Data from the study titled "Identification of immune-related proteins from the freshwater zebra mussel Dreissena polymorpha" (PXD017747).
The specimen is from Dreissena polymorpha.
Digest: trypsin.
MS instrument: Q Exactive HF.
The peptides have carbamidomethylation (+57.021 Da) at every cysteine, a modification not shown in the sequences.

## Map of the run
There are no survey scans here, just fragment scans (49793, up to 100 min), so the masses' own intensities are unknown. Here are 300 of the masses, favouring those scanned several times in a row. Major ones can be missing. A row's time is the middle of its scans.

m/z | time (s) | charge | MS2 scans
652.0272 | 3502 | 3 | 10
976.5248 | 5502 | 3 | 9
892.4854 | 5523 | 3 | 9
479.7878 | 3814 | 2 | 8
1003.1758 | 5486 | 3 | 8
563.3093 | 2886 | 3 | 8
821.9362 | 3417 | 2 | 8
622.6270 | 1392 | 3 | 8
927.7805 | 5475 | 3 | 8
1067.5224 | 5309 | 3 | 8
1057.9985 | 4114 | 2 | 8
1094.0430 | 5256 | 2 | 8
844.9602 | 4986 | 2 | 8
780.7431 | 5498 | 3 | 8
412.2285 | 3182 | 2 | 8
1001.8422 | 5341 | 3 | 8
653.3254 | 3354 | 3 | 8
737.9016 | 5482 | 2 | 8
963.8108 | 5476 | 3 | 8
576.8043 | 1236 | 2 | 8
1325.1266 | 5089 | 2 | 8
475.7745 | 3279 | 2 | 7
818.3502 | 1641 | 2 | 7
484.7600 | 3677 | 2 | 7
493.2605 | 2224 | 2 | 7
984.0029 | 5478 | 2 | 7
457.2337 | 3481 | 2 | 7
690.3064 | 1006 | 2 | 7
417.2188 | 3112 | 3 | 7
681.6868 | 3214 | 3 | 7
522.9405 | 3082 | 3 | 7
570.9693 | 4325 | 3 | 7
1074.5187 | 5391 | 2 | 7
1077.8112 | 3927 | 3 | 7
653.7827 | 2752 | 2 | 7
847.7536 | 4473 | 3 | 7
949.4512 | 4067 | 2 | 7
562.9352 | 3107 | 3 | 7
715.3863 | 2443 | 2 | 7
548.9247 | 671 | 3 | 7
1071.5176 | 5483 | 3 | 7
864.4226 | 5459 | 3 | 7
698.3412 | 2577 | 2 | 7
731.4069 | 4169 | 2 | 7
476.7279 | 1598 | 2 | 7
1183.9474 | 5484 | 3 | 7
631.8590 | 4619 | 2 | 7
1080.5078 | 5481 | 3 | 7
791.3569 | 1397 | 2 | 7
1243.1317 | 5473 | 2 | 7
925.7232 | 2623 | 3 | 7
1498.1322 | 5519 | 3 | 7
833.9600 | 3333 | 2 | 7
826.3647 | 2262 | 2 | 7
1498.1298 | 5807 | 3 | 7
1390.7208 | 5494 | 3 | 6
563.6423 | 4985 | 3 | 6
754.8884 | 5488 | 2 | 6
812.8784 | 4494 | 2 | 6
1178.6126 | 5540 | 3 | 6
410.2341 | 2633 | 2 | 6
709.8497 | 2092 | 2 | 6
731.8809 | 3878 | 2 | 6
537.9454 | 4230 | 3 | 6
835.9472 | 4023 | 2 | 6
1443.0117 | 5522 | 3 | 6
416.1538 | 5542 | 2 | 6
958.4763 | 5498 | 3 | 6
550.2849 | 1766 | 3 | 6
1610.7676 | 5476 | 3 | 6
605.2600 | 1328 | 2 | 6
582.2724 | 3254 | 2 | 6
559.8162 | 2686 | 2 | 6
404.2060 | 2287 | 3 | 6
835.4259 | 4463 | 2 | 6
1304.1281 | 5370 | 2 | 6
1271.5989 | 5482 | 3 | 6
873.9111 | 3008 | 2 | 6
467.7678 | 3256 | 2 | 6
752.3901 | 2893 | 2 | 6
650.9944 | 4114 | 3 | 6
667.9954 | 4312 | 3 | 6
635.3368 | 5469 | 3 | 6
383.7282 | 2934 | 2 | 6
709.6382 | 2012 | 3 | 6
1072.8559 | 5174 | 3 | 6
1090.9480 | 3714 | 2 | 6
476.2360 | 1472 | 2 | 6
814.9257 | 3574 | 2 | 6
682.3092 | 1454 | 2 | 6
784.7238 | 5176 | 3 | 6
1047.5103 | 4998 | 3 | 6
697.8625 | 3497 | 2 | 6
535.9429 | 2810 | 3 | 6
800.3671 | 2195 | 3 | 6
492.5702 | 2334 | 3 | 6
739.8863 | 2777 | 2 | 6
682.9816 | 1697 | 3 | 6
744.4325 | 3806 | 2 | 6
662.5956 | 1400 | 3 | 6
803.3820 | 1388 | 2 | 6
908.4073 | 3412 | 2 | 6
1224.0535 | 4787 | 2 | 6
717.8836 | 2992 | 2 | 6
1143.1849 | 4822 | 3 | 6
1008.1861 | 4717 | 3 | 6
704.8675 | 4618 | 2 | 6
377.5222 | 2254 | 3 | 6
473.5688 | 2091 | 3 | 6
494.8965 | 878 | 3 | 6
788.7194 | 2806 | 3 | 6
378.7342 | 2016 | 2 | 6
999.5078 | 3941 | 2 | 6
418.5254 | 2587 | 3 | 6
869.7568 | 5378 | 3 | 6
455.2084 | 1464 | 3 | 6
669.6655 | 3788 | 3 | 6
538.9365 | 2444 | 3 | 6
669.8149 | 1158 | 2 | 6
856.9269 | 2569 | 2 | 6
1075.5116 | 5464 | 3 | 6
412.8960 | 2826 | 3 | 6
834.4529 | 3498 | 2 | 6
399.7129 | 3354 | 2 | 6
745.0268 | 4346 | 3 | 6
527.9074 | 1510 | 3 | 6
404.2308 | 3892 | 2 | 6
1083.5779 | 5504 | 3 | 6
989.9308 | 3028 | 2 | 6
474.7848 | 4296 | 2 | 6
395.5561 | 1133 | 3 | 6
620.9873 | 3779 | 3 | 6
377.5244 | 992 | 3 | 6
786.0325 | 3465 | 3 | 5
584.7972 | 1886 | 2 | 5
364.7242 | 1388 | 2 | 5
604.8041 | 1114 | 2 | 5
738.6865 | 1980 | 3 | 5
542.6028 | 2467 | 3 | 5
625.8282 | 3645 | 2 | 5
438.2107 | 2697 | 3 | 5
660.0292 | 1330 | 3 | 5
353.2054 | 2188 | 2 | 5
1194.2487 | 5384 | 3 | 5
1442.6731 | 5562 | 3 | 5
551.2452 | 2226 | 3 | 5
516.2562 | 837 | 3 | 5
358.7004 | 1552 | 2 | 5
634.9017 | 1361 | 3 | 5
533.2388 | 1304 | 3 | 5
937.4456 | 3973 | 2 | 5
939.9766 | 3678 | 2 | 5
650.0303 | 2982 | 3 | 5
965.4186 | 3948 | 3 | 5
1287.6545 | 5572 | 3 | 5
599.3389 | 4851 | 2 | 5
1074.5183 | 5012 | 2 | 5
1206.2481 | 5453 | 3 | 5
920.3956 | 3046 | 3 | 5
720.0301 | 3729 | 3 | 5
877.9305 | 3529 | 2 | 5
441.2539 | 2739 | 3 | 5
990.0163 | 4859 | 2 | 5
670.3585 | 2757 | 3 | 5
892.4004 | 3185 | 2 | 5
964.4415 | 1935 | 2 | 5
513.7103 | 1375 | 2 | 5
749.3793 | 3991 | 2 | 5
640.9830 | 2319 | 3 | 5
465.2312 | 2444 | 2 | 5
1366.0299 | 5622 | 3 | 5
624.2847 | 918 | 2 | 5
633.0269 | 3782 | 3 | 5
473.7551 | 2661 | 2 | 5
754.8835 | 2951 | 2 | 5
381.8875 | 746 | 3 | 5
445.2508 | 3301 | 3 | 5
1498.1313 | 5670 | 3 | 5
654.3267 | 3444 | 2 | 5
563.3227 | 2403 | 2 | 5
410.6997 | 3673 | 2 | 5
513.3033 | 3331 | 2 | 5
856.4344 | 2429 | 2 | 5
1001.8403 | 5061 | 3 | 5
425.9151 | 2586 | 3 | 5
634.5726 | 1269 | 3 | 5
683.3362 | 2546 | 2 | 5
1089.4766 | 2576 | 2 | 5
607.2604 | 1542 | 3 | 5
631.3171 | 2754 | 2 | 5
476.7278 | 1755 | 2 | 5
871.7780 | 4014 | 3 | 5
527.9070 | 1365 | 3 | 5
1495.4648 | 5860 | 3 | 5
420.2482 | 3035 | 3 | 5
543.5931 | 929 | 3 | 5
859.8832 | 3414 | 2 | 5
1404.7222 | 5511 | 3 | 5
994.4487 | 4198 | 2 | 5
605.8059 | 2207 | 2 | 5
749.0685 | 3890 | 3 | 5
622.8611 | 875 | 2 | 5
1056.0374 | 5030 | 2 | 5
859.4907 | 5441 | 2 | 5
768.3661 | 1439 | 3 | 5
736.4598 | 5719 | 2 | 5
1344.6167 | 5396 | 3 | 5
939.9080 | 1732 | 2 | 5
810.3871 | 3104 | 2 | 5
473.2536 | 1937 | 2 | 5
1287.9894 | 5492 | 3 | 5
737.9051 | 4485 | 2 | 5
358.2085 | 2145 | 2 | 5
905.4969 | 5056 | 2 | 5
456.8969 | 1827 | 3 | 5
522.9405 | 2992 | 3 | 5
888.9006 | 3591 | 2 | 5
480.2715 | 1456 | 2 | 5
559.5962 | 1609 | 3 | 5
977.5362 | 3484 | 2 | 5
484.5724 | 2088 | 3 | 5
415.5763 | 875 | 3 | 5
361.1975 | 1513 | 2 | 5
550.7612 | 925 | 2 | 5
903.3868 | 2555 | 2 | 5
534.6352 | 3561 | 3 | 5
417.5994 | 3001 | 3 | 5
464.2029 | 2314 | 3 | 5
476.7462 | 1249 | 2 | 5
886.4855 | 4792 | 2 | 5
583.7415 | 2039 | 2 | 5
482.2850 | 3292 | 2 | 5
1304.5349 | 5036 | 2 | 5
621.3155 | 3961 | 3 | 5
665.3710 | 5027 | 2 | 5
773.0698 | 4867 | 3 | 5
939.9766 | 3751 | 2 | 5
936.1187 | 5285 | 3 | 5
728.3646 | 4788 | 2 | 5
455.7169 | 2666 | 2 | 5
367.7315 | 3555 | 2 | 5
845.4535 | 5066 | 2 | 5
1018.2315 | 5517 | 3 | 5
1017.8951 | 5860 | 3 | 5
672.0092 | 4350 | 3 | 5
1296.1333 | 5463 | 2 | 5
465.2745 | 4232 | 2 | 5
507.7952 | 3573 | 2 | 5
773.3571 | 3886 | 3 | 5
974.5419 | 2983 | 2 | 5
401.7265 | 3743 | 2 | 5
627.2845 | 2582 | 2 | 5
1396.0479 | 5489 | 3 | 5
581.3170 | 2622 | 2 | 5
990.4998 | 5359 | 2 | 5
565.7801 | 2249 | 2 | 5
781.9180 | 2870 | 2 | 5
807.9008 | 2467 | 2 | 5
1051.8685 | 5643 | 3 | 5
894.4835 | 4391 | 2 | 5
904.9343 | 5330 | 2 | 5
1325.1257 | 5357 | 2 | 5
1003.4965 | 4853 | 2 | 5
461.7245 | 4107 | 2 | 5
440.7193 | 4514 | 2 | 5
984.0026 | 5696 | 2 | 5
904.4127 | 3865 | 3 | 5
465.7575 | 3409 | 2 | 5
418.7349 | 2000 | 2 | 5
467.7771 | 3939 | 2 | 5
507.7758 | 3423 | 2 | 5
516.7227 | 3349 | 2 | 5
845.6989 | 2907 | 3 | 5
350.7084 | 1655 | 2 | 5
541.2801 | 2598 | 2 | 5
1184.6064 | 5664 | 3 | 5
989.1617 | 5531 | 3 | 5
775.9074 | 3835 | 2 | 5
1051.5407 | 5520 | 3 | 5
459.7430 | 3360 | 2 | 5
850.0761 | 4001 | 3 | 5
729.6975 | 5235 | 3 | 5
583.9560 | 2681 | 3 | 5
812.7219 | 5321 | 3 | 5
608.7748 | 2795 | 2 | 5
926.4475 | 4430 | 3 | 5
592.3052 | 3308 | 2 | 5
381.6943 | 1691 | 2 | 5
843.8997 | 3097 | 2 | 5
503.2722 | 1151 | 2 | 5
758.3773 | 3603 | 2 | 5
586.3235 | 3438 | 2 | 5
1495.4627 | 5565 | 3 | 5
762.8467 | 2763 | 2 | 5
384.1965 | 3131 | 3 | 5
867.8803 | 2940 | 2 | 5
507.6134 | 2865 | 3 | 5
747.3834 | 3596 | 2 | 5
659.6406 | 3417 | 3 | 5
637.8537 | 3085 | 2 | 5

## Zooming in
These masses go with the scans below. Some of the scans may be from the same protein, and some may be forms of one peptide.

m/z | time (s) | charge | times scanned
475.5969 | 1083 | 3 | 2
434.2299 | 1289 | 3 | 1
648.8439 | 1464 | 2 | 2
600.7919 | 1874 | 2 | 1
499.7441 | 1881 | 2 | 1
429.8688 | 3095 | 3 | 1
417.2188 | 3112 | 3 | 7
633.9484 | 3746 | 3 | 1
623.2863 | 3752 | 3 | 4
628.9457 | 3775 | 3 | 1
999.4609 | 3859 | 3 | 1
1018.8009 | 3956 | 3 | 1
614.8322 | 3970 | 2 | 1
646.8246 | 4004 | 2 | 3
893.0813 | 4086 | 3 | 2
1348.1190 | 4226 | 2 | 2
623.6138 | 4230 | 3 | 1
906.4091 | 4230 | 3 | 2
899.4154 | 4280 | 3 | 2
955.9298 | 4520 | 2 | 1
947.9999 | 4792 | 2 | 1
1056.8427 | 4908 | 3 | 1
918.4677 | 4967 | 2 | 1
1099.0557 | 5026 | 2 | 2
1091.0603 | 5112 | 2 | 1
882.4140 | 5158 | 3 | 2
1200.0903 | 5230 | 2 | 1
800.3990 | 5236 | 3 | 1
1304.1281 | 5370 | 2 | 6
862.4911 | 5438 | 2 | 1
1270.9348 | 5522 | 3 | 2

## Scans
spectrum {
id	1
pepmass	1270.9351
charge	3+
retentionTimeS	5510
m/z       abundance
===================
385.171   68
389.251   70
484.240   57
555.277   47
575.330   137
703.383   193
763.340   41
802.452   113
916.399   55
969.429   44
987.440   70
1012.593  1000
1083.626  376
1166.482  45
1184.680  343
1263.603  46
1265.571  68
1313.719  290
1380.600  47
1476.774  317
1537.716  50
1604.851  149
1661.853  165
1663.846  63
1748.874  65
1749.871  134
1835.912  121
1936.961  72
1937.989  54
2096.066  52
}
Rank 1: APSAEVEMTAYVMM[Oxidation]SM[Oxidation]LTSSGGAYETAPIVQWLTR - 45%; else APSAEVEMTAYVM[Oxidation]M[Oxidation]SMLTSSGGAYETAPIVQWLTR - 30%; else APSAEVEMTAYVM[Oxidation]MSM[Oxidation]LTSSGGAYETAPIVQWLTR - 20%
From: Alpha-2-macroglobulin (DPMN_107739, A0A9D4K7I7)
Explained peaks for the first candidate: y3 +LTR = 389.251, y4 +W = 575.330, y5 +Q = 703.383, y6 +V = 802.452, y8 +PI = 1012.593, y9 +A = 1083.626, y10 +T = 1184.680, y11 +E = 1313.719, y12 +Y = 1476.774, y14 +GA = 1604.851, y15 +G = 1661.853, y16 +S = 1748.874, y17 +S = 1835.912, y18 +T = 1936.961, b6 = 555.277, b9 +EMT = 916.399, b10 +A = 987.440, b13 +YVM = 1380.600, b10-18 = 969.429, int. PSAE = 385.171, int. PSAEV = 484.240, y16 isotope = 1749.871

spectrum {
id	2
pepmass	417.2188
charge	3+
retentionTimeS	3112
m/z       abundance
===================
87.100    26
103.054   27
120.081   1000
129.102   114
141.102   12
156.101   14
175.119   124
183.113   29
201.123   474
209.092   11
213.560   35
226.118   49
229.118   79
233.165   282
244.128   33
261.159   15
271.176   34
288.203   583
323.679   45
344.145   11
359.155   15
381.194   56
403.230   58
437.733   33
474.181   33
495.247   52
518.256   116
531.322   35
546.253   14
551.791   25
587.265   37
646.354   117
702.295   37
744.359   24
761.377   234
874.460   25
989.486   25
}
Rank 1: FIDIDKDDLR - 99%
From: Alpha-2-macroglobulin (DPMN_107739, A0A9D4K7I7)
Explained peaks: y1 +R = 175.119, y2 +L = 288.203, y3 +D = 403.230, y4 +D = 518.256, y5 +K = 646.354, y5^2 = 323.679, y6 +D = 761.377, y6^2 = 381.194, y7 +I = 874.460, y7^2 = 437.733, y8 +D = 989.486, y8^2 = 495.247, y9^2 +I = 551.791, b2 +FI = 261.159, y2-17 = 271.176, y6-17 = 744.359, a2 = 233.165, int. ID-28 = 201.123, int. ID = 229.118, int. DK = 244.128, int. DID = 344.145, int. DKD = 359.155, int. DKDD = 474.181, imm(F) = 120.081

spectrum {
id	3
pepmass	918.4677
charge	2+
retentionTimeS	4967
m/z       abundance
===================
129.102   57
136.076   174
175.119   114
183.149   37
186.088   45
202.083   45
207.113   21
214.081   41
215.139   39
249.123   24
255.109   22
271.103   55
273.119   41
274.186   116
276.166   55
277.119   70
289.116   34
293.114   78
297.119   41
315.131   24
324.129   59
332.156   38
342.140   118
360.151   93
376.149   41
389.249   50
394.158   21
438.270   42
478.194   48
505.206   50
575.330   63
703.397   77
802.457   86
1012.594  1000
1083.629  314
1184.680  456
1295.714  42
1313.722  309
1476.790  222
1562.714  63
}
Rank 1: SSGGAYETAPIVQWLTR - 99%
From: Alpha-2-macroglobulin (DPMN_107739, A0A9D4K7I7)
Explained peaks: y1 +R = 175.119, y2 +T = 276.166, y3 +L = 389.249, y4 +W = 575.330, y6 +VQ = 802.457, y8 +PI = 1012.594, y9 +A = 1083.629, y10 +T = 1184.680, y11 +E = 1313.722, y12 +Y = 1476.790, b4 = 289.116, b5 +A = 360.151, y11-18 = 1295.714, b3-18 = 214.081, b4-18 = 271.103, b5-18 = 342.140, b6-18 = 505.206, a5 = 332.156, int. GGA = 186.088, int. SGG = 202.083, int. LT = 215.139, int. SGGA = 273.119, int. YE = 293.114, int. YET-18 = 376.149, int. YET = 394.158, int. PIVQ = 438.270, imm(Y) = 136.076

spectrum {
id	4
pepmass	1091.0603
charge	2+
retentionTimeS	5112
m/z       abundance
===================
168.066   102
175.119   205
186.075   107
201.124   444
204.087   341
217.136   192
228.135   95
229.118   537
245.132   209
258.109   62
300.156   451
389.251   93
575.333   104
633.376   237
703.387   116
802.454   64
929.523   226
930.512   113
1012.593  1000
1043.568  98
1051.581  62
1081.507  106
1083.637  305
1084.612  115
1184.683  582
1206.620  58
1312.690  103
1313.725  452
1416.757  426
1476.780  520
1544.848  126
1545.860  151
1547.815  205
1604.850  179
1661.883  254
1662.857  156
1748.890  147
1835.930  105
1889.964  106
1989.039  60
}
Against scan 3, the neutral mass is about 345.19 Da heavier. Recurring here: that scan's y3, y4, y6, y8, y9, y10, y11 and y12.
Rank 1: MLTSSGGAYETAPIVQWLTR - 99%
From: Alpha-2-macroglobulin (DPMN_107739, A0A9D4K7I7)
Explained peaks: y1 +R = 175.119, y3 +LT = 389.251, y4 +W = 575.333, y5 +Q = 703.387, y6 +V = 802.454, y8 +PI = 1012.593, y9 +A = 1083.637, y10 +T = 1184.683, y11 +E = 1313.725, y12 +Y = 1476.780, y13 +A = 1547.815, y14 +G = 1604.850, y15 +G = 1661.883, y16 +S = 1748.890, y17 +S = 1835.930, b2 +ML = 245.132, a2 = 217.136, int. VQ = 228.135

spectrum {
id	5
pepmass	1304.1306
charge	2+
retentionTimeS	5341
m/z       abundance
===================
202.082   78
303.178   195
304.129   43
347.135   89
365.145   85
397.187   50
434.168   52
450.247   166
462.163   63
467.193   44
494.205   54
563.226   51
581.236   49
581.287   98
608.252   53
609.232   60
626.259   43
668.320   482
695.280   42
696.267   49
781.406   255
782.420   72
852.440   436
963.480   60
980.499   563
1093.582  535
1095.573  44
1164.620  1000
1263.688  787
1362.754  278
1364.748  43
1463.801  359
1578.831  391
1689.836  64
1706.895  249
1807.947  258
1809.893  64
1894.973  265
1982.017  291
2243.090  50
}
Rank 1: NSYGGFSSTQDTVVALQALSMFGAR - 99%
From: Alpha-2-macroglobulin (DPMN_107739, A0A9D4K7I7)
Explained peaks: y3 +GAR = 303.178, y4 +F = 450.247, y5 +M = 581.287, y6 +S = 668.320, y7 +L = 781.406, y8 +A = 852.440, y9 +Q = 980.499, y10 +L = 1093.582, y11 +A = 1164.620, y12 +V = 1263.688, y13 +V = 1362.754, y14 +T = 1463.801, y15 +D = 1578.831, y16 +Q = 1706.895, y17 +T = 1807.947, y18 +S = 1894.973, y19 +S = 1982.017, b2 +NS = 202.082, b3 +Y = 365.145, b6 +GGF = 626.259, y9-17 = 963.480, b3-18 = 347.135, b5-17 = 462.163, b6-18 = 608.252, b6-17 = 609.232, b7-18 = 695.280, b7-17 = 696.267

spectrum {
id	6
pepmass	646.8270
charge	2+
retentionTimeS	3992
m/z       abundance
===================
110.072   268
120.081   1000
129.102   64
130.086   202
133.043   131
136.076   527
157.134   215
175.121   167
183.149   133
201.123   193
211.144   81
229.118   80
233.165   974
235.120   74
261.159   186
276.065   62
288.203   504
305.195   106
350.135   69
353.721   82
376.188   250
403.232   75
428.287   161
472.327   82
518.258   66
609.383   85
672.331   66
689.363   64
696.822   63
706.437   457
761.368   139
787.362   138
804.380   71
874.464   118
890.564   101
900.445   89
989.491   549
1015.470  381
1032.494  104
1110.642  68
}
Against scan 2, this peptide measures about 43.00 Da heavier. Recurring here: scan 2's b2, y1, y2, y3 and y4. Shifted by that mass: scan 2's y5 to 689.363, y6 to 804.380, y8 to 1032.494.
Rank 1: FIDIDK[Carbamyl]DDLR - 90%
From: Alpha-2-macroglobulin (DPMN_107739, A0A9D4K7I7)
Explained peaks: y1 +R = 175.121, y2 +L = 288.203, y3 +D = 403.232, y4 +D = 518.258, y5 +K[Carbamyl] = 689.363, y6 +D = 804.380, y8 +DI = 1032.494, b2 +FI = 261.159, b3 +D = 376.188, y5-17 = 672.331, y6-17 = 787.362, y7-17 = 900.445, y8-17 = 1015.470, a2 = 233.165, int. ID-28 = 201.123, int. ID = 229.118, imm(F) = 120.081

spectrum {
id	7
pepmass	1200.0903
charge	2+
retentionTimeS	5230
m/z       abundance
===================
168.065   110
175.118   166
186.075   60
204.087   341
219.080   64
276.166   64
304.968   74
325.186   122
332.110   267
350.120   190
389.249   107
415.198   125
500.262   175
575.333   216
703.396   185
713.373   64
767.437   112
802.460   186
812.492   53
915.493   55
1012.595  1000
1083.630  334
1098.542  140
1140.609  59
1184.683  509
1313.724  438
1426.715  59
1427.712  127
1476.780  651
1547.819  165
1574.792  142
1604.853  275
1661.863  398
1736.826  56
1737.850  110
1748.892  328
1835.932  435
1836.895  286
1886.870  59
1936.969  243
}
Relative to scan 4, the neutral mass is about 218.06 Da heavier. Recurring here: that scan's y10, y11, y12, y13, y14, y15, y16 and y17.
Rank 1: MSMLTSSGGAYETAPIVQWLTR - 99%
From: Alpha-2-macroglobulin (DPMN_107739, A0A9D4K7I7)
Explained peaks: y1 +R = 175.118, y2 +T = 276.166, y3 +L = 389.249, y4 +W = 575.333, y5 +Q = 703.396, y6 +V = 802.460, y8 +PI = 1012.595, y9 +A = 1083.630, y10 +T = 1184.683, y11 +E = 1313.724, y12 +Y = 1476.780, y13 +A = 1547.819, y14 +G = 1604.853, y15 +G = 1661.863, y16 +S = 1748.892, y17 +S = 1835.932, y18 +T = 1936.969, b2 +MS = 219.080, b3 +M = 350.120, b3-18 = 332.110

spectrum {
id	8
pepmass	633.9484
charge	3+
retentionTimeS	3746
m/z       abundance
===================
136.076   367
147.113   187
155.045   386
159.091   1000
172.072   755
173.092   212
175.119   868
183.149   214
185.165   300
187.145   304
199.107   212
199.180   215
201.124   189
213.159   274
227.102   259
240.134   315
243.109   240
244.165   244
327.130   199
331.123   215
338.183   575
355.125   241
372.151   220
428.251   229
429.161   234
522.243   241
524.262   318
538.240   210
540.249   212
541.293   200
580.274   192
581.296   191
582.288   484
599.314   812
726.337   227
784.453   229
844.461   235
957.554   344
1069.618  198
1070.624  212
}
Rank 1: GNAEKVPESDM[Oxidation]W[Oxidation]WYR - 60%; else GNAEKVPESDM[Oxidation]WW[Oxidation]YR - 15%
From: Alpha-2-macroglobulin (DPMN_107739, A0A9D4K7I7), if the peptide is right
Explained peaks for the first candidate: y1 +R = 175.119, y2 +Y = 338.183, y3 +W = 524.262, y4 +W[Oxidation] = 726.337, b2 +GN = 172.072, b3 +A = 243.109, b4 +E = 372.151, b6 +KV = 599.314, b2-17 = 155.045, b4-17 = 355.125, b6-17 = 582.288, int. PE-28 = 199.107, int. PE = 227.102, int. AEKV = 428.251, int. PESD = 429.161, imm(Y) = 136.076, imm(W) = 159.091

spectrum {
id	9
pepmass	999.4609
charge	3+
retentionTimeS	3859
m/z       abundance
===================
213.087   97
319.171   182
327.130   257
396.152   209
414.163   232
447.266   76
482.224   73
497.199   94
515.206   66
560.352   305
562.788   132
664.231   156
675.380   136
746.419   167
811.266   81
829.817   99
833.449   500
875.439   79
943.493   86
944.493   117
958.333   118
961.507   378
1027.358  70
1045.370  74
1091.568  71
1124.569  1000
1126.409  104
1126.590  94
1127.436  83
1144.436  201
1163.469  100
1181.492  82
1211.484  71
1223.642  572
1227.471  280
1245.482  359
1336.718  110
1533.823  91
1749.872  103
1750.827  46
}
Rank 1: Q[Deamidated]DGGGEHMFSVTPDNSLVYQSADLKGSR - 75%
From: Alpha-2-macroglobulin (DPMN_107739, A0A9D4K7I7), if the peptide is right
Explained peaks: y3 +GSR = 319.171, y4 +K = 447.266, y5 +L = 560.352, y6 +D = 675.380, y7 +A = 746.419, y8 +S = 833.449, y9 +Q = 961.507, y10 +Y = 1124.569, y10^2 = 562.788, y11 +V = 1223.642, y12 +L = 1336.718, y16 = 1749.872, y16^2 = 875.439, y9-18 = 943.493, y9-17 = 944.493, b7-18 = 664.231, int. PD = 213.087, int. PDN = 327.130, int. PDNS = 414.163

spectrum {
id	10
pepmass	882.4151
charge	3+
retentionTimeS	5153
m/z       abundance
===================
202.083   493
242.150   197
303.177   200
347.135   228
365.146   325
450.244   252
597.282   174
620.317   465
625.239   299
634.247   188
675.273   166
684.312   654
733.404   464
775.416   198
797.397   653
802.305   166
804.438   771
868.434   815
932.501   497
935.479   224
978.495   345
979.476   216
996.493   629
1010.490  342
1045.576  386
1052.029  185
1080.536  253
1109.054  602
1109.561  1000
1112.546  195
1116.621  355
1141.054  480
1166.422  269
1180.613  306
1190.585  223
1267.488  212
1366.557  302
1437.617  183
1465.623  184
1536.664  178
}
Relative to scan 5, this peptide measures about 37.98 Da heavier. The peaks in common include that scan's b2, b3, y3 and y4.
Rank 1: NSYGGFSSTQDTVVALQALSM[Oxidation]FGAR with a sodium ion in place of a proton (+21.982 Da); the site is not settled - 90%
From: Alpha-2-macroglobulin (DPMN_107739, A0A9D4K7I7)
Explained peaks: y3 +GAR = 303.177, y4 +F = 450.244, y5 +M[Oxidation] = 597.282, y6 +S = 684.312, y7 +L = 797.397, y8 +A = 868.434, y9 +Q = 996.493, y10 +L = 1109.561, y11 +A = 1180.613, y19^2 = 1010.490, y21^2 +GF = 1112.546, y22^2 +G = 1141.054, b2 +NS = 202.083, b3 +Y = 365.146, b11 = 1166.422, b12 +T = 1267.488, b13 +V = 1366.557, b14 +V = 1465.623, b15 +A = 1536.664, y6-64 = 620.317, y8-64 = 804.438, y9-18 = 978.495, y9-17 = 979.476, y10-64 = 1045.576, y11-64 = 1116.621, y21-64^2 = 1080.536, y22-64^2 = 1109.054, b3-18 = 347.135, a14 = 1437.617, int. LQ = 242.150

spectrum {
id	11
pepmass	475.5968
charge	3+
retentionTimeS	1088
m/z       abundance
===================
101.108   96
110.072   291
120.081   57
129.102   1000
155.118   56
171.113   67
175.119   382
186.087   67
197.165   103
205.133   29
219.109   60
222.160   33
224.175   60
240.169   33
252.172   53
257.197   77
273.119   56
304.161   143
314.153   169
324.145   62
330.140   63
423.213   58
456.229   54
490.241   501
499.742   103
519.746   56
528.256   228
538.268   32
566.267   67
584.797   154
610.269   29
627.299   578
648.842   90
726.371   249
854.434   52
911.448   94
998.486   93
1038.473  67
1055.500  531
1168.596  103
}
Rank 1: KKIGSGQVHWER - 99%
From: Alpha-2-macroglobulin (DPMN_107739, A0A9D4K7I7)
Explained peaks: y1 +R = 175.119, y2 +E = 304.161, y3 +W = 490.241, y4 +H = 627.299, y4^2 = 314.153, y5 +V = 726.371, y6 +Q = 854.434, y7 +G = 911.448, y7^2 = 456.229, y8 +S = 998.486, y8^2 = 499.742, y9 +G = 1055.500, y9^2 = 528.256, y10 +I = 1168.596, y10^2 = 584.797, y11^2 +K = 648.842, b2 +KK = 257.197, b2^2 = 129.102, y4-17 = 610.269, y9-17 = 1038.473, y9-17^2 = 519.746, b2-17 = 240.169, a1 = 101.108, int. IG = 171.113, int. GQ = 186.087, int. SGQ = 273.119, int. HW = 324.145, int. GSGQ = 330.140, int. VHW = 423.213, imm(H) = 110.072

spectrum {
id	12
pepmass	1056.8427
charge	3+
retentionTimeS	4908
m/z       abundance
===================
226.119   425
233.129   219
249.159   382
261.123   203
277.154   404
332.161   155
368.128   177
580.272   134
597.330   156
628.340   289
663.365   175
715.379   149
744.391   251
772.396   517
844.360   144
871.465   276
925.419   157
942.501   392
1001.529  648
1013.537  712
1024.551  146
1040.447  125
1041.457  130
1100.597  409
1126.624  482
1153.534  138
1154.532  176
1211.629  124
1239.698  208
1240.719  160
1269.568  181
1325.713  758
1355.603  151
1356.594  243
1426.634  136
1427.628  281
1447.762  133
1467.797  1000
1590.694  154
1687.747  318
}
Rank 1: IS[Formyl]GDWILSHQQADGCFPQVGTVFSSYLK - 15%; else ISGDWILS[Formyl]HQQADGCFPQVGTVFSSYLK - 15%
From: Alpha-2-macroglobulin (DPMN_107739, A0A9D4K7I7), if the peptide is right
Explained peaks for the first candidate: y5 = 597.330, y6 +F = 744.391, y9 +GTV = 1001.529, y10 +V = 1100.597, y12 +PQ = 1325.713, y12^2 = 663.365, y11-17 = 1211.629, b21-18^2 = 1154.532

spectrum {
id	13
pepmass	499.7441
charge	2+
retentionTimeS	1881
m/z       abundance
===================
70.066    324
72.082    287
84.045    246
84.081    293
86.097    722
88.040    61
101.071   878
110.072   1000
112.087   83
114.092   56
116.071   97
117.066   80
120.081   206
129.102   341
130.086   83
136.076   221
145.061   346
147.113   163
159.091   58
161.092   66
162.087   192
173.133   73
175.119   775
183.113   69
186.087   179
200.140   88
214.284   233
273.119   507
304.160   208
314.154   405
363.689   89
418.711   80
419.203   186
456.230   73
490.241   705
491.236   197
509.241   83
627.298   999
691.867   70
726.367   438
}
Compared with scan 11, this peptide measures about 426.29 Da lighter. Recurring here: scan 11's y1, y2, y3, y4, y4^2, y5 and y7^2.
Rank 1: SGQVHWER - 99%
From: Alpha-2-macroglobulin (DPMN_107739, A0A9D4K7I7)
Explained peaks: y1 +R = 175.119, y2 +E = 304.160, y3 +W = 490.241, y4 +H = 627.298, y4^2 = 314.154, y5 +V = 726.367, y5^2 = 363.689, y7^2 +GQ = 456.230, b2 +SG = 145.061, b3 +Q = 273.119, b5 +VH = 509.241, y6-18^2 = 418.711, y6-17^2 = 419.203, a2 = 117.066, precursor-17^2 = 491.236, int. GQ = 186.087, imm(V) = 72.082, imm(E-18) = 84.045, imm(Q) = 101.071, imm(H) = 110.072, imm(R-17) = 112.087, imm(W) = 159.091

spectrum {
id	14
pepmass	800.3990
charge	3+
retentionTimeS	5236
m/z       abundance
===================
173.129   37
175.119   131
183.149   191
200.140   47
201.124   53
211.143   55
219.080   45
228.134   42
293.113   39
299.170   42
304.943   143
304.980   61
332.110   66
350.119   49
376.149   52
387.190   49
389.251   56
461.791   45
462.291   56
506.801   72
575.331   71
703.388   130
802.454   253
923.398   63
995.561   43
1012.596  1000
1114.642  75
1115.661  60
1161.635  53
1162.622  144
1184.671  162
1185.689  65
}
The same neutral mass as scan 7, at another charge and at about the same time. Shared peaks include that scan's b3, y1, y3, y4, y5, y6, y8 and y10.
Rank 1: MSMLTSSGGAYETAPIVQWLTR - 90%
From: Alpha-2-macroglobulin (DPMN_107739, A0A9D4K7I7)
Explained peaks: y1 +R = 175.119, y3 +LT = 389.251, y4 +W = 575.331, y5 +Q = 703.388, y6 +V = 802.454, y8 +PI = 1012.596, y8^2 = 506.801, y10 +TA = 1184.671, b2 +MS = 219.080, b3 +M = 350.119, b10 = 923.398, y8-17 = 995.561, b3-18 = 332.110, int. PI-28 = 183.149, int. VQ-28 = 200.140, int. PI = 211.143, int. VQ = 228.134, int. YE = 293.113

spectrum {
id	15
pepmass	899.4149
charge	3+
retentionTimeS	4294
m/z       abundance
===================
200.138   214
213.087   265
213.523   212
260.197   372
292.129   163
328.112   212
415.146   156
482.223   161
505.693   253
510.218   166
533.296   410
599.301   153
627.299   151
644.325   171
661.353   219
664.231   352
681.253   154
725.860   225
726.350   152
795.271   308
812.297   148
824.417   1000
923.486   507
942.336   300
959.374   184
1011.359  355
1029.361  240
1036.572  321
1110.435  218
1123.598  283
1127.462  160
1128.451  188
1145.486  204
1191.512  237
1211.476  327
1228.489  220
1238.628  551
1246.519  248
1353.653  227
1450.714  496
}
Rank 1: QDGGGEHMFSVTPDN[Deamidated]SLVYQSADLK - 98%
From: Alpha-2-macroglobulin (DPMN_107739, A0A9D4K7I7)
Explained peaks: y2 +LK = 260.197, y5 +SAD = 533.296, y6 +Q = 661.353, y7 +Y = 824.417, y8 +V = 923.486, y9 +L = 1036.572, y10 +S = 1123.598, y11 +N[Deamidated] = 1238.628, y12 +D = 1353.653, y13 +P = 1450.714, y13^2 = 725.860, b7 = 681.253, b8 +M = 812.297, b9 +F = 959.374, b11 +SV = 1145.486, b12 +T = 1246.519, y6-17 = 644.325, b7-17 = 664.231, b8-17 = 795.271, b9-17 = 942.336, b10-17 = 1029.361, b11-18 = 1127.462, b11-17 = 1128.451, b12-18 = 1228.489, int. PD = 213.087, int. YQ = 292.129, int. PDN[Deamidated] = 328.112, int. PDN[Deamidated]S = 415.146, int. PDN[Deamidated]SLV = 627.299

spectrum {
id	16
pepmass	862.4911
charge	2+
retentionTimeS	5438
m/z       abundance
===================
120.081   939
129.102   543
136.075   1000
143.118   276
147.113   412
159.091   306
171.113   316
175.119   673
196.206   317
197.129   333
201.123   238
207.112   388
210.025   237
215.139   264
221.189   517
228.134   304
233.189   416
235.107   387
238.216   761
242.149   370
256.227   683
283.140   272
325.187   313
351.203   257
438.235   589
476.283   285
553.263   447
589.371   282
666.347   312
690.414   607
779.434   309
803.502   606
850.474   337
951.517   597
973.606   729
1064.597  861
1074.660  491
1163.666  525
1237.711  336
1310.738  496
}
Rank 1: AGLTAFVLTALIDSGFK - 90%
From: Alpha-2-macroglobulin (DPMN_107739, A0A9D4K7I7)
Explained peaks: y1 +K = 147.113, y3 +GF = 351.203, y4 +S = 438.235, y5 +D = 553.263, y6 +I = 666.347, y7 +L = 779.434, y8 +A = 850.474, y9 +T = 951.517, y10 +L = 1064.597, y11 +V = 1163.666, y12 +F = 1310.738, b3 +AGL = 242.149, y1-18 = 129.102, b4-18 = 325.187, imm(F) = 120.081

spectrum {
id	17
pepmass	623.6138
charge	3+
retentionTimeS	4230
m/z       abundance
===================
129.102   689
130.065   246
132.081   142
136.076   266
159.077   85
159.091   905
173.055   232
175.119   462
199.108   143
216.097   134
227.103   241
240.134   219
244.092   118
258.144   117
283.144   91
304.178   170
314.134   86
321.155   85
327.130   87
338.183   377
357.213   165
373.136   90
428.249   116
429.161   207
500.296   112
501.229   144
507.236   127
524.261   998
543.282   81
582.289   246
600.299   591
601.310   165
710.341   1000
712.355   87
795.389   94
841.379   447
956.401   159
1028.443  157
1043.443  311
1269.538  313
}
Rank 1: GN[Deamidated]AEKVPESDMWWYR - 98%
From: Alpha-2-macroglobulin (DPMN_107739, A0A9D4K7I7)
Explained peaks: y1 +R = 175.119, y2 +Y = 338.183, y3 +W = 524.261, y4 +W = 710.341, y5 +M = 841.379, y6 +D = 956.401, y7 +S = 1043.443, y9 +PE = 1269.538, b2 +GN[Deamidated] = 173.055, b3 +A = 244.092, b4 +E = 373.136, b5 +K = 501.229, b6 +V = 600.299, b10 = 1028.443, y2-17 = 321.155, y3-17 = 507.236, b6-18 = 582.289, a3 = 216.097, int. PE-28 = 199.108, int. PE = 227.103, int. EK-18 = 240.134, int. EK = 258.144, int. PES = 314.134, int. EKV = 357.213, int. AEKV = 428.249, int. PESD = 429.161, imm(Y) = 136.076, imm(W) = 159.091

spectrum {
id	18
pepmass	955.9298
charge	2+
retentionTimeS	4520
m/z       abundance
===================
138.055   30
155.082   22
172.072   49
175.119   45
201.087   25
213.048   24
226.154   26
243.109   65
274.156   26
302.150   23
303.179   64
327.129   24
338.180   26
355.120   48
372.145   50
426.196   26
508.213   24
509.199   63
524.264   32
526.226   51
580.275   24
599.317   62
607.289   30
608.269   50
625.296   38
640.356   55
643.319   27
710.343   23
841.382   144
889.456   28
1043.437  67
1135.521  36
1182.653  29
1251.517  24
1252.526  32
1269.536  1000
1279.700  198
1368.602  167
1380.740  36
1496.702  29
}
Relative to scan 17, the neutral mass is about 42.03 Da heavier. Recurring here: that scan's y1, y2, y3, y4, y5, y7 and y9.
Rank 1: GNAEK[Carbamyl]VPESDMWWYR - 90%
From: Alpha-2-macroglobulin (DPMN_107739, A0A9D4K7I7)
Explained peaks: y1 +R = 175.119, y2 +Y = 338.180, y3 +W = 524.264, y4 +W = 710.343, y5 +M = 841.382, y7 +SD = 1043.437, y9 +PE = 1269.536, y10 +V = 1368.602, b2 +GN = 172.072, b3 +A = 243.109, y9-18 = 1251.517, b4-17 = 355.120, b5-17 = 526.226, b6-17 = 625.296, b8-17^2 = 426.196, int. AE = 201.087, y9-18 isotope = 1252.526

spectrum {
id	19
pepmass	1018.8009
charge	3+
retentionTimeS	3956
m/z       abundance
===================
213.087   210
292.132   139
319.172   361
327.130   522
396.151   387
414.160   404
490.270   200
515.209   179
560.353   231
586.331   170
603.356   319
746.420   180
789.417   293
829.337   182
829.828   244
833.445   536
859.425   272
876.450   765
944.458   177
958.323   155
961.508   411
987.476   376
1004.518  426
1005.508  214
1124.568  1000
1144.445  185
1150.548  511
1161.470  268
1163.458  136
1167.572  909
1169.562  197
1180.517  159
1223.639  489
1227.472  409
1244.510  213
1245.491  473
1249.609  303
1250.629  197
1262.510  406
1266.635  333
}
Rank 1: QDGGGEHM[Oxidation]FSVTPDNSLVYQSADLK[Carbamyl]GSR - 40%
From: Alpha-2-macroglobulin (DPMN_107739, A0A9D4K7I7), if the peptide is right
Explained peaks: y3 +GSR = 319.172, y4 +K[Carbamyl] = 490.270, y5 +L = 603.356, y7 +AD = 789.417, y8 +S = 876.450, y9 +Q = 1004.518, y10 +Y = 1167.572, y11 +V = 1266.635, b11 = 1161.470, b12 +T = 1262.510, y5-17 = 586.331, y8-17 = 859.425, y9-17 = 987.476, y10-17 = 1150.548, y11-17 = 1249.609, b9-17 = 958.323, b11-17 = 1144.445, b12-18 = 1244.510, b12-17 = 1245.491, b16-18^2 = 829.337, b16-17^2 = 829.828, int. PD = 213.087, int. PDN = 327.130, int. PDNS = 414.160

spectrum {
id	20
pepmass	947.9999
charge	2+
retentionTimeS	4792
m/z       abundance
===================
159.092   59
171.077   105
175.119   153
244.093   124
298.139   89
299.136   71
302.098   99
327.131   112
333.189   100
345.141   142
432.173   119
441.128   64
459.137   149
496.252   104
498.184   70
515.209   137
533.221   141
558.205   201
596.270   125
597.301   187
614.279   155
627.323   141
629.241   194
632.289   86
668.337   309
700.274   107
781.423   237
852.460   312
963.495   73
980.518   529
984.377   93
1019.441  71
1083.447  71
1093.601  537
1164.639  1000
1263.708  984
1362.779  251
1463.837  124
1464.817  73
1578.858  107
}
Against scan 5, this peptide measures about 712.26 Da lighter. Shared peaks include that scan's y7, y8, y9, y10, y11, y12, y13 and y15.
Rank 1: STQDTVVALQALSMFGAR - 90%
From: Alpha-2-macroglobulin (DPMN_107739, A0A9D4K7I7)
Explained peaks: y1 +R = 175.119, y6 = 668.337, y7 +L = 781.423, y8 +A = 852.460, y9 +Q = 980.518, y10 +L = 1093.601, y11 +A = 1164.639, y12 +V = 1263.708, y13 +V = 1362.779, y14 +T = 1463.837, y15 +D = 1578.858, b4 = 432.173, b5 +T = 533.221, b6 +V = 632.289, y9-17 = 963.495, b2-18 = 171.077, b3-18 = 299.136, b6-18 = 614.279

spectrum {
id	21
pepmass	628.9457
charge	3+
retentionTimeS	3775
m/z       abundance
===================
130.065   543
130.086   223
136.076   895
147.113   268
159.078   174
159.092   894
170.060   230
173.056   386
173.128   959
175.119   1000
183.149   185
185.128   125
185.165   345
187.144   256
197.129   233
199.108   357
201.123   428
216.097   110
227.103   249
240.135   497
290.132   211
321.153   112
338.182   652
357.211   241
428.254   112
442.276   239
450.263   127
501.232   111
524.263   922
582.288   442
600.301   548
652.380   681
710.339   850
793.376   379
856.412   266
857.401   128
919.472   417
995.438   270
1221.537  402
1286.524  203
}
Relative to scan 17, the neutral mass is about 16.00 Da heavier. Recurring here: that scan's b2, b5, b6, y1, y2, y3 and y4.
Rank 1: GN[Deamidated]AEKVPESDM[Oxidation]WWYR - 95%
From: Alpha-2-macroglobulin (DPMN_107739, A0A9D4K7I7)
Explained peaks: y1 +R = 175.119, y2 +Y = 338.182, y3 +W = 524.263, y4 +W = 710.339, b2 +GN[Deamidated] = 173.056, b5 +AEK = 501.232, b6 +V = 600.301, y2-17 = 321.153, y5-64 = 793.376, y7-64 = 995.438, y9-64 = 1221.537, b6-18 = 582.288, a3 = 216.097, int. VP = 197.129, int. PE-28 = 199.108, int. PE = 227.103, int. EKV = 357.211, imm(Y) = 136.076, imm(W) = 159.092

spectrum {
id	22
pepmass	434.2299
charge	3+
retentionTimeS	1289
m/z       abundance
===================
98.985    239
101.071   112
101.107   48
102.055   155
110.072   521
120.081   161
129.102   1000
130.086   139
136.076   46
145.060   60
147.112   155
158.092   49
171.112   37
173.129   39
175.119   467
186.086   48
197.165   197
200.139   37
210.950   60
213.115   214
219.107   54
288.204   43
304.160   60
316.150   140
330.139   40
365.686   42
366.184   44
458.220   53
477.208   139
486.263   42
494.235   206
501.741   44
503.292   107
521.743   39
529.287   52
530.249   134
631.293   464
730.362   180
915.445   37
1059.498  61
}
Rank 1: KIGSGQVHW[Trp->Kynurenin]ER - 90%
From: Alpha-2-macroglobulin (DPMN_107739, A0A9D4K7I7)
Explained peaks: y1 +R = 175.119, y2 +E = 304.160, y3 +W[Trp->Kynurenin] = 494.235, y4 +H = 631.293, y4^2 = 316.150, y5 +V = 730.362, y5^2 = 365.686, y7 +GQ = 915.445, y7^2 = 458.220, y8^2 +S = 501.741, y9 +G = 1059.498, y9^2 = 530.249, y1-17 = 158.092, y3-17 = 477.208, y9-17^2 = 521.743, a1 = 101.107, int. GS = 145.060, int. IG = 171.112, int. GQ = 186.086, int. GSGQ = 330.139, imm(Q) = 101.071, imm(E) = 102.055, imm(H) = 110.072

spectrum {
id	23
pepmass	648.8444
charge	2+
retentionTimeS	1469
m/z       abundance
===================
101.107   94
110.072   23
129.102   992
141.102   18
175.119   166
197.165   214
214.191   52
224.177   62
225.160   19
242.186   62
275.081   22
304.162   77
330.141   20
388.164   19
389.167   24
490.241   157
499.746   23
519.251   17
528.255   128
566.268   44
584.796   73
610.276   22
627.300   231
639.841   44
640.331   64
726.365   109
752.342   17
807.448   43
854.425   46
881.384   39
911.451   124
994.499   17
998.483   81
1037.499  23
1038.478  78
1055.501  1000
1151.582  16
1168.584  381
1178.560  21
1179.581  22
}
Relative to scan 22, the neutral mass is about 3.99 Da lighter. The peaks in common include that scan's y1 and y2. Shifted by that mass, divided by the ion's charge: scan 22's y3 to 490.241, y4 to 627.300, y5 to 726.365, y7 to 911.451, y8^2 to 499.746.
Rank 1: KIGSGQVHWER - 99%
From: Alpha-2-macroglobulin (DPMN_107739, A0A9D4K7I7)
Explained peaks: y1 +R = 175.119, y2 +E = 304.162, y3 +W = 490.241, y4 +H = 627.300, y5 +V = 726.365, y6 +Q = 854.425, y7 +G = 911.451, y8 +S = 998.483, y8^2 = 499.746, y9 +G = 1055.501, y9^2 = 528.255, y10 +I = 1168.584, y10^2 = 584.796, b2 +KI = 242.186, b8 = 807.448, y4-17 = 610.276, y9-18 = 1037.499, y9-17 = 1038.478, y9-18^2 = 519.251, b2-18 = 224.177, b2-17 = 225.160, a1 = 101.107, a2 = 214.191, precursor-18^2 = 639.841, precursor-17^2 = 640.331, int. GSGQ = 330.141, imm(H) = 110.072

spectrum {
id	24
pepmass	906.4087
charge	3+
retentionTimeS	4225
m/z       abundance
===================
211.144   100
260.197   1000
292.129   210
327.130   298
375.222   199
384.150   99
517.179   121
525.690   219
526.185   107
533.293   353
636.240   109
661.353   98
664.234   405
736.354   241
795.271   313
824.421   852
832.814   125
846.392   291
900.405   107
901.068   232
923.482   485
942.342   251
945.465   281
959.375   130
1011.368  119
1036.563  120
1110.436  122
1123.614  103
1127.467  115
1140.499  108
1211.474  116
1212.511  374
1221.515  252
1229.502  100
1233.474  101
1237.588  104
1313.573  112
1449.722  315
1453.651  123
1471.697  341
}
Rank 1: QDGGGEHMFSVTPDNSLVYQSADLK and a sodium ion in place of a proton (+21.982 Da), position not fixed by the fragments - 40%
From: Alpha-2-macroglobulin (DPMN_107739, A0A9D4K7I7), if the peptide is right
Explained peaks: y2 +LK = 260.197, y3 +D = 375.222, y5 +SA = 533.293, y6 +Q = 661.353, y7 +Y = 824.421, y8 +V = 923.482, y9 +L = 1036.563, y10 +S = 1123.614, y13 +PD[Cation:Na]N = 1471.697, y13^2 = 736.354, y23^2 = 1237.588, b9 = 959.375, b23^2 = 1229.502, b6-18 = 526.185, b7-17 = 664.234, b8-17 = 795.271, b9-17 = 942.342, b11-18 = 1127.467, b16-17^2 = 832.814, precursor-18^3 = 900.405, int. YQ = 292.129

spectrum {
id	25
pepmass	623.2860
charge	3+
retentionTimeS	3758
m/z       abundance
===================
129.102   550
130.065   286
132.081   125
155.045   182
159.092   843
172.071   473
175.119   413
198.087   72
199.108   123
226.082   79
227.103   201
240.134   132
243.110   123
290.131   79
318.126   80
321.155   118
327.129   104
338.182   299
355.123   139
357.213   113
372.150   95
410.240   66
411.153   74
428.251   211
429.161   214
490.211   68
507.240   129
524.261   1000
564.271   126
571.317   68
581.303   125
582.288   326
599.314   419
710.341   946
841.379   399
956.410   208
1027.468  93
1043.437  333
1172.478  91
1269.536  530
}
Against scan 17, the neutral mass is about 0.98 Da lighter. Shared peaks include that scan's y1, y2, y3, y4, y5, y6, y7 and y9. Shifted by that mass: that scan's b2 to 172.071, b3 to 243.110, b4 to 372.150, b6 to 599.314, b10 to 1027.468.
Rank 1: GNAEKVPESDMWWYR - 99%
From: Alpha-2-macroglobulin (DPMN_107739, A0A9D4K7I7)
Explained peaks: y1 +R = 175.119, y2 +Y = 338.182, y3 +W = 524.261, y4 +W = 710.341, y5 +M = 841.379, y6 +D = 956.410, y7 +S = 1043.437, y8 +E = 1172.478, y9 +P = 1269.536, b2 +GN = 172.071, b3 +A = 243.110, b4 +E = 372.150, b6 +KV = 599.314, b10 = 1027.468, y2-17 = 321.155, y3-17 = 507.240, b2-17 = 155.045, b3-17 = 226.082, b4-17 = 355.123, b6-18 = 581.303, b6-17 = 582.288, a6 = 571.317, int. PE-28 = 199.108, int. PE = 227.103, int. MW-28 = 290.131, int. MW = 318.126, int. EKV = 357.213, int. AEKV = 428.251, int. PESD = 429.161, imm(W) = 159.092

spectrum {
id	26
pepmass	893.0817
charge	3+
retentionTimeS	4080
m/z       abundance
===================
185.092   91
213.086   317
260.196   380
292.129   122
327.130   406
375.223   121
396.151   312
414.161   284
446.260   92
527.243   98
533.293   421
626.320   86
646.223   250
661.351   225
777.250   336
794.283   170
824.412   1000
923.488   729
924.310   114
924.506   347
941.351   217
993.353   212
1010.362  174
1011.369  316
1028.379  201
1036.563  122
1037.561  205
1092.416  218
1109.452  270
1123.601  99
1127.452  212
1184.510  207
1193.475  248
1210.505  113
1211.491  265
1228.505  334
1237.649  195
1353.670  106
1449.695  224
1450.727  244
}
Relative to scan 15, the neutral mass is about 19.00 Da lighter. The peaks in common include scan 15's y2, y5, y6, y7, y8, y9 and y10.
Rank 1: QD[Dehydrated]GGGEHMFSVTPDNSLVYQSADLK - 55%; else QDGGGE[Dehydrated]HMFSVTPDNSLVYQSADLK - 25%
From: Alpha-2-macroglobulin (DPMN_107739, A0A9D4K7I7), if the peptide is right
Explained peaks for the first candidate: y2 +LK = 260.196, y3 +D = 375.223, y4 +A = 446.260, y5 +S = 533.293, y6 +Q = 661.351, y7 +Y = 824.412, y8 +V = 923.488, y9 +L = 1036.563, y10 +S = 1123.601, y11 +N = 1237.649, y13 +PD = 1449.695, b8 = 794.283, b9 +F = 941.351, b10 +S = 1028.379, b11 +V = 1127.452, b12 +T = 1228.505, b7-17 = 646.223, b8-17 = 777.250, b10-18 = 1010.362, b10-17 = 1011.369, b11-18 = 1109.452, b12-18 = 1210.505, b12-17 = 1211.491, int. PD-28 = 185.092, int. PD = 213.086, int. YQ = 292.129, int. PDN = 327.130, int. PDNS = 414.161, int. PDNSL = 527.243

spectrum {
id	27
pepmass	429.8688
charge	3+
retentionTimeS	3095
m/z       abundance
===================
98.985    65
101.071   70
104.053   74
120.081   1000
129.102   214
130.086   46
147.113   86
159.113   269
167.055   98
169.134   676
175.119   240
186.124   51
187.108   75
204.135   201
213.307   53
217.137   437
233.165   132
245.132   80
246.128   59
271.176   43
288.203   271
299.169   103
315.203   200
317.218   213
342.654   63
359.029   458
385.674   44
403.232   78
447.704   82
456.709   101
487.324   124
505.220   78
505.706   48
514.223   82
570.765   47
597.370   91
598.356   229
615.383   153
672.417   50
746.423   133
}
Relative to scan 2, this peptide measures about 37.95 Da heavier. Shared peaks include scan 2's y1, y2 and y3. Shifted by that mass, divided by the ion's charge: scan 2's y7^2 to 456.709, y8^2 to 514.223, y9^2 to 570.765.
Rank 1: FIDIDKDDLR with a calcium ion in place of two protons (+37.947 Da); the site is not settled - 90%
From: Alpha-2-macroglobulin (DPMN_107739, A0A9D4K7I7)
Explained peaks: y1 +R = 175.119, y2 +L = 288.203, y3 +D = 403.232, y7^2 = 456.709, y8^2 +D = 514.223, y9^2 +I = 570.765, b6^2 = 385.674, y2-17 = 271.176, y7-18^2 = 447.704, y8-18^2 = 505.220, y8-17^2 = 505.706, a2 = 233.165, imm(F) = 120.081

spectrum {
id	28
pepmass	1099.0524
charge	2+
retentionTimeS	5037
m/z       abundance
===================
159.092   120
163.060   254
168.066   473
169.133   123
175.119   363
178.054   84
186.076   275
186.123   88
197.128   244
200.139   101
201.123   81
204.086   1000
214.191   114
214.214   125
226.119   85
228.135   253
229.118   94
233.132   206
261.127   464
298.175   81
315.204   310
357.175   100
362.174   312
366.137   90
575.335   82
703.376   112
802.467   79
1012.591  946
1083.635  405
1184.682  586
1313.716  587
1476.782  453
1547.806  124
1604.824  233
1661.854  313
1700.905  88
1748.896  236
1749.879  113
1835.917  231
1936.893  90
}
Compared with scan 4, the neutral mass is about 15.98 Da heavier. The peaks in common include that scan's y10, y11, y12, y13, y14, y15, y16 and y17.
Rank 1: M[Oxidation]LTSSGGAYETAPIVQWLTR - 99%
From: Alpha-2-macroglobulin (DPMN_107739, A0A9D4K7I7)
Explained peaks: y1 +R = 175.119, y4 +WLT = 575.335, y5 +Q = 703.376, y6 +V = 802.467, y8 +PI = 1012.591, y9 +A = 1083.635, y10 +T = 1184.682, y11 +E = 1313.716, y12 +Y = 1476.782, y13 +A = 1547.806, y14 +G = 1604.824, y15 +G = 1661.854, y16 +S = 1748.896, y17 +S = 1835.917, b2 +M[Oxidation]L = 261.127, b3 +T = 362.174, b2-64 = 197.128, b3-64 = 298.175, a2 = 233.132, int. VQ-28 = 200.139, int. VQ = 228.135, imm(W) = 159.092

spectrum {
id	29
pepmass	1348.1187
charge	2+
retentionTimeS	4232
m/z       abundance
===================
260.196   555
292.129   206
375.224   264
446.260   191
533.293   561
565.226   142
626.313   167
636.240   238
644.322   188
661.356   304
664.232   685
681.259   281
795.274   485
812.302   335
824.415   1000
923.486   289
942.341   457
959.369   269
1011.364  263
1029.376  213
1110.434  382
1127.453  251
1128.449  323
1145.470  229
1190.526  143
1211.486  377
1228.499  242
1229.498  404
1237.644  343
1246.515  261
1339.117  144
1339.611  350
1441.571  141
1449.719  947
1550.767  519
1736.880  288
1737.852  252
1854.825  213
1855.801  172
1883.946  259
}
Against scan 15, the neutral mass is about 1.00 Da lighter. The peaks in common include that scan's b9, b11, b12, y2, y5, y6, y7 and y8. Moved by the same mass: scan 15's y11 to 1237.644, y13 to 1449.719.
Rank 1: QDGGGEHMFSVTPDNSLVYQSADLK - 99%
From: Alpha-2-macroglobulin (DPMN_107739, A0A9D4K7I7)
Explained peaks: y2 +LK = 260.196, y3 +D = 375.224, y4 +A = 446.260, y5 +S = 533.293, y6 +Q = 661.356, y7 +Y = 824.415, y8 +V = 923.486, y11 +NSL = 1237.644, y13 +PD = 1449.719, y14 +T = 1550.767, y16 +SV = 1736.880, y17 +F = 1883.946, b7 = 681.259, b8 +M = 812.302, b9 +F = 959.369, b11 +SV = 1145.470, b12 +T = 1246.515, y6-17 = 644.322, b7-17 = 664.232, b8-17 = 795.274, b9-17 = 942.341, b10-17 = 1029.376, b11-18 = 1127.453, b11-17 = 1128.449, b12-18 = 1228.499, b12-17 = 1229.498, b14-17 = 1441.571, precursor-18^2 = 1339.117, precursor-17^2 = 1339.611, int. YQ = 292.129, int. PDNSLV = 626.313

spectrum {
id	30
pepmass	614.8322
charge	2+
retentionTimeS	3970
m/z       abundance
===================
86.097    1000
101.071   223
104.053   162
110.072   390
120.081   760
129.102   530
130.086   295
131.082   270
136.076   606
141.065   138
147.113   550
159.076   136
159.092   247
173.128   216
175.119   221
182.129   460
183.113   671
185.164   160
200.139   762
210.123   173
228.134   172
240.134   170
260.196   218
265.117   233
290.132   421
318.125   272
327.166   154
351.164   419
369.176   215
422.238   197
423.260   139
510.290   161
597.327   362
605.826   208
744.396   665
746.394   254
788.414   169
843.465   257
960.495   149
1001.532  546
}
Rank 1: QVGTVFSSYLK - 99%
From: Alpha-2-macroglobulin (DPMN_107739, A0A9D4K7I7)
Explained peaks: y1 +K = 147.113, y2 +L = 260.196, y3 +Y = 423.260, y4 +S = 510.290, y5 +S = 597.327, y6 +F = 744.396, y7 +V = 843.465, y7^2 = 422.238, y9 +GT = 1001.532, b2 +QV = 228.134, y1-18 = 129.102, y1-17 = 130.086, b2-18 = 210.123, b4-17 = 369.176, a1 = 101.071, a2 = 200.139, precursor-18^2 = 605.826, int. GT-28 = 131.082, int. GT-18 = 141.065, int. GT = 159.076, imm(L/I) = 86.097, imm(F) = 120.081, imm(Y) = 136.076

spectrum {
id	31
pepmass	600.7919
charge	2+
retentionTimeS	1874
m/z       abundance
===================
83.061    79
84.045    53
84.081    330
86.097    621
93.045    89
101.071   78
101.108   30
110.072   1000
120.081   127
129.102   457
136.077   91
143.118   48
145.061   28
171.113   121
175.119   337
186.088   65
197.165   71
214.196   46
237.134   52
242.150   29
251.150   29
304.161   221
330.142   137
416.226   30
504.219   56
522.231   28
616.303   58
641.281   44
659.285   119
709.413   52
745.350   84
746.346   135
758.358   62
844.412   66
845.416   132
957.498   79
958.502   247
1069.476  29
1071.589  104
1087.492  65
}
Rank 1: IGSGQVHW[Dioxidation]ER - 90%
From: Alpha-2-macroglobulin (DPMN_107739, A0A9D4K7I7)
Explained peaks: y1 +R = 175.119, y2 +E = 304.161, y3 +W[Dioxidation] = 522.231, y4 +H = 659.285, y5 +V = 758.358, y9 = 1087.492, b2 +IG = 171.113, y3-18 = 504.219, y4-18 = 641.281, y9-18 = 1069.476, a2 = 143.118, int. GS = 145.061, int. GQ = 186.088, int. VH = 237.134, int. GSGQ = 330.142, imm(E-18) = 84.045, imm(L/I) = 86.097, imm(Q) = 101.071, imm(H) = 110.072

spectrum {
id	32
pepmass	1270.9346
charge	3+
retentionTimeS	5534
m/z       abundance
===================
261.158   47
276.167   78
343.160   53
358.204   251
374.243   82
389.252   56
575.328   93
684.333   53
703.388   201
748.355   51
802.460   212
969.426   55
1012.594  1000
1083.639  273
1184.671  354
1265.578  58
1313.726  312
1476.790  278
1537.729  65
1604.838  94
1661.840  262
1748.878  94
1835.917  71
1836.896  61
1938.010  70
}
Rank 1: APSAEVEM[Oxidation]TAYVMMSM[Oxidation]LTSSGGAYETAPIVQWLTR - 20%; else APSAEVEM[Oxidation]TAYVMM[Oxidation]SMLTSSGGAYETAPIVQWLTR - 20%; else APSAEVEM[Oxidation]TAYVM[Oxidation]MSMLTSSGGAYETAPIVQWLTR - 15%; else APSAEVEMTAYVM[Oxidation]MSM[Oxidation]LTSSGGAYETAPIVQWLTR - 10%
From: Alpha-2-macroglobulin (DPMN_107739, A0A9D4K7I7), if the peptide is right
Explained peaks for the first candidate: y2 +TR = 276.167, y3 +L = 389.252, y4 +W = 575.328, y5 +Q = 703.388, y6 +V = 802.460, y8 +PI = 1012.594, y9 +A = 1083.639, y10 +T = 1184.671, y11 +E = 1313.726, y12 +Y = 1476.790, y14 +GA = 1604.838, y15 +G = 1661.840, y16 +S = 1748.878, y17 +S = 1835.917, b7 = 684.333, b12 = 1265.578

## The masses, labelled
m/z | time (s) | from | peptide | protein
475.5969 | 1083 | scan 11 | KKIGSGQVHWER | Alpha-2-macroglobulin (A0A9D4K7I7)
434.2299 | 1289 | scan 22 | KIGSGQVHW[Trp->Kynurenin]ER | Alpha-2-macroglobulin (A0A9D4K7I7)
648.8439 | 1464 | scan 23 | KIGSGQVHWER | Alpha-2-macroglobulin (A0A9D4K7I7)
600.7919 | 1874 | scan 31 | IGSGQVHW[Dioxidation]ER | Alpha-2-macroglobulin (A0A9D4K7I7)
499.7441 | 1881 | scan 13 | SGQVHWER | Alpha-2-macroglobulin (A0A9D4K7I7)
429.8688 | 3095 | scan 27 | FIDIDKDDLR plus a calcium ion in place of two protons (+37.947 Da), site not determined | Alpha-2-macroglobulin (A0A9D4K7I7)
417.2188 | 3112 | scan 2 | FIDIDKDDLR | Alpha-2-macroglobulin (A0A9D4K7I7)
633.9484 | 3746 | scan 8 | GNAEKVPESDM[Oxidation]W[Oxidation]WYR (uncertain) | Alpha-2-macroglobulin (A0A9D4K7I7), if the peptide is right
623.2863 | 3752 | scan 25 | GNAEKVPESDMWWYR | Alpha-2-macroglobulin (A0A9D4K7I7)
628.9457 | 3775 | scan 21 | GN[Deamidated]AEKVPESDM[Oxidation]WWYR | Alpha-2-macroglobulin (A0A9D4K7I7)
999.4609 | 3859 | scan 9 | Q[Deamidated]DGGGEHMFSVTPDNSLVYQSADLKGSR (uncertain) | Alpha-2-macroglobulin (A0A9D4K7I7), if the peptide is right
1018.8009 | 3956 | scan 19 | QDGGGEHM[Oxidation]FSVTPDNSLVYQSADLK[Carbamyl]GSR (only a guess) | Alpha-2-macroglobulin (A0A9D4K7I7), if the peptide is right
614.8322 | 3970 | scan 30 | QVGTVFSSYLK | Alpha-2-macroglobulin (A0A9D4K7I7)
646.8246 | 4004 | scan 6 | FIDIDK[Carbamyl]DDLR | Alpha-2-macroglobulin (A0A9D4K7I7)
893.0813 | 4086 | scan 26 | QD[Dehydrated]GGGEHMFSVTPDNSLVYQSADLK (uncertain) | Alpha-2-macroglobulin (A0A9D4K7I7), if the peptide is right
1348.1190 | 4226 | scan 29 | QDGGGEHMFSVTPDNSLVYQSADLK | Alpha-2-macroglobulin (A0A9D4K7I7)
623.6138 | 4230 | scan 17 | GN[Deamidated]AEKVPESDMWWYR | Alpha-2-macroglobulin (A0A9D4K7I7)
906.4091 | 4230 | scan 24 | QDGGGEHMFSVTPDNSLVYQSADLK plus a sodium ion in place of a proton (+21.982 Da), site not determined (only a guess) | Alpha-2-macroglobulin (A0A9D4K7I7), if the peptide is right
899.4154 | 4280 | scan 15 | QDGGGEHMFSVTPDN[Deamidated]SLVYQSADLK | Alpha-2-macroglobulin (A0A9D4K7I7)
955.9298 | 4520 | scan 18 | GNAEK[Carbamyl]VPESDMWWYR | Alpha-2-macroglobulin (A0A9D4K7I7)
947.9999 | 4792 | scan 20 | STQDTVVALQALSMFGAR | Alpha-2-macroglobulin (A0A9D4K7I7)
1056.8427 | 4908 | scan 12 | IS[Formyl]GDWILSHQQADGCFPQVGTVFSSYLK (only a guess) | Alpha-2-macroglobulin (A0A9D4K7I7), if the peptide is right
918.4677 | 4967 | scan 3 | SSGGAYETAPIVQWLTR | Alpha-2-macroglobulin (A0A9D4K7I7)
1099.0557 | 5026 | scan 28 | M[Oxidation]LTSSGGAYETAPIVQWLTR | Alpha-2-macroglobulin (A0A9D4K7I7)
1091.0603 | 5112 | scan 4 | MLTSSGGAYETAPIVQWLTR | Alpha-2-macroglobulin (A0A9D4K7I7)
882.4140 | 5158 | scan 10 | NSYGGFSSTQDTVVALQALSM[Oxidation]FGAR + a sodium ion in place of a proton (+21.982 Da) (site open) | Alpha-2-macroglobulin (A0A9D4K7I7)
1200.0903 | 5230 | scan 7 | MSMLTSSGGAYETAPIVQWLTR | Alpha-2-macroglobulin (A0A9D4K7I7)
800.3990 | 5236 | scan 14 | MSMLTSSGGAYETAPIVQWLTR | Alpha-2-macroglobulin (A0A9D4K7I7)
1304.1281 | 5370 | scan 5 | NSYGGFSSTQDTVVALQALSMFGAR | Alpha-2-macroglobulin (A0A9D4K7I7)
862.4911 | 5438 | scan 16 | AGLTAFVLTALIDSGFK | Alpha-2-macroglobulin (A0A9D4K7I7)
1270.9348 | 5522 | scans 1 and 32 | APSAEVEMTAYVMM[Oxidation]SM[Oxidation]LTSSGGAYETAPIVQWLTR (site uncertain) | Alpha-2-macroglobulin (A0A9D4K7I7)

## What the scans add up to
- Scans 1, 2, 3, 4, 5, 6, 7, 10, 11, 13, 14, 15, 16, 17, 18, 20, 21, 22, 23, 25, 27, 28, 29, 30 and 31: 15 peptides of Alpha-2-macroglobulin (DPMN_107739, A0A9D4K7I7). These scans cover residues 1201-1210, 1228-1238, 1247-1263, 1318-1379, 1382-1406 and 1420-1444 of its 1786 residues. Scans 8, 9, 12, 19, 24, 26 and 32 may belong here too.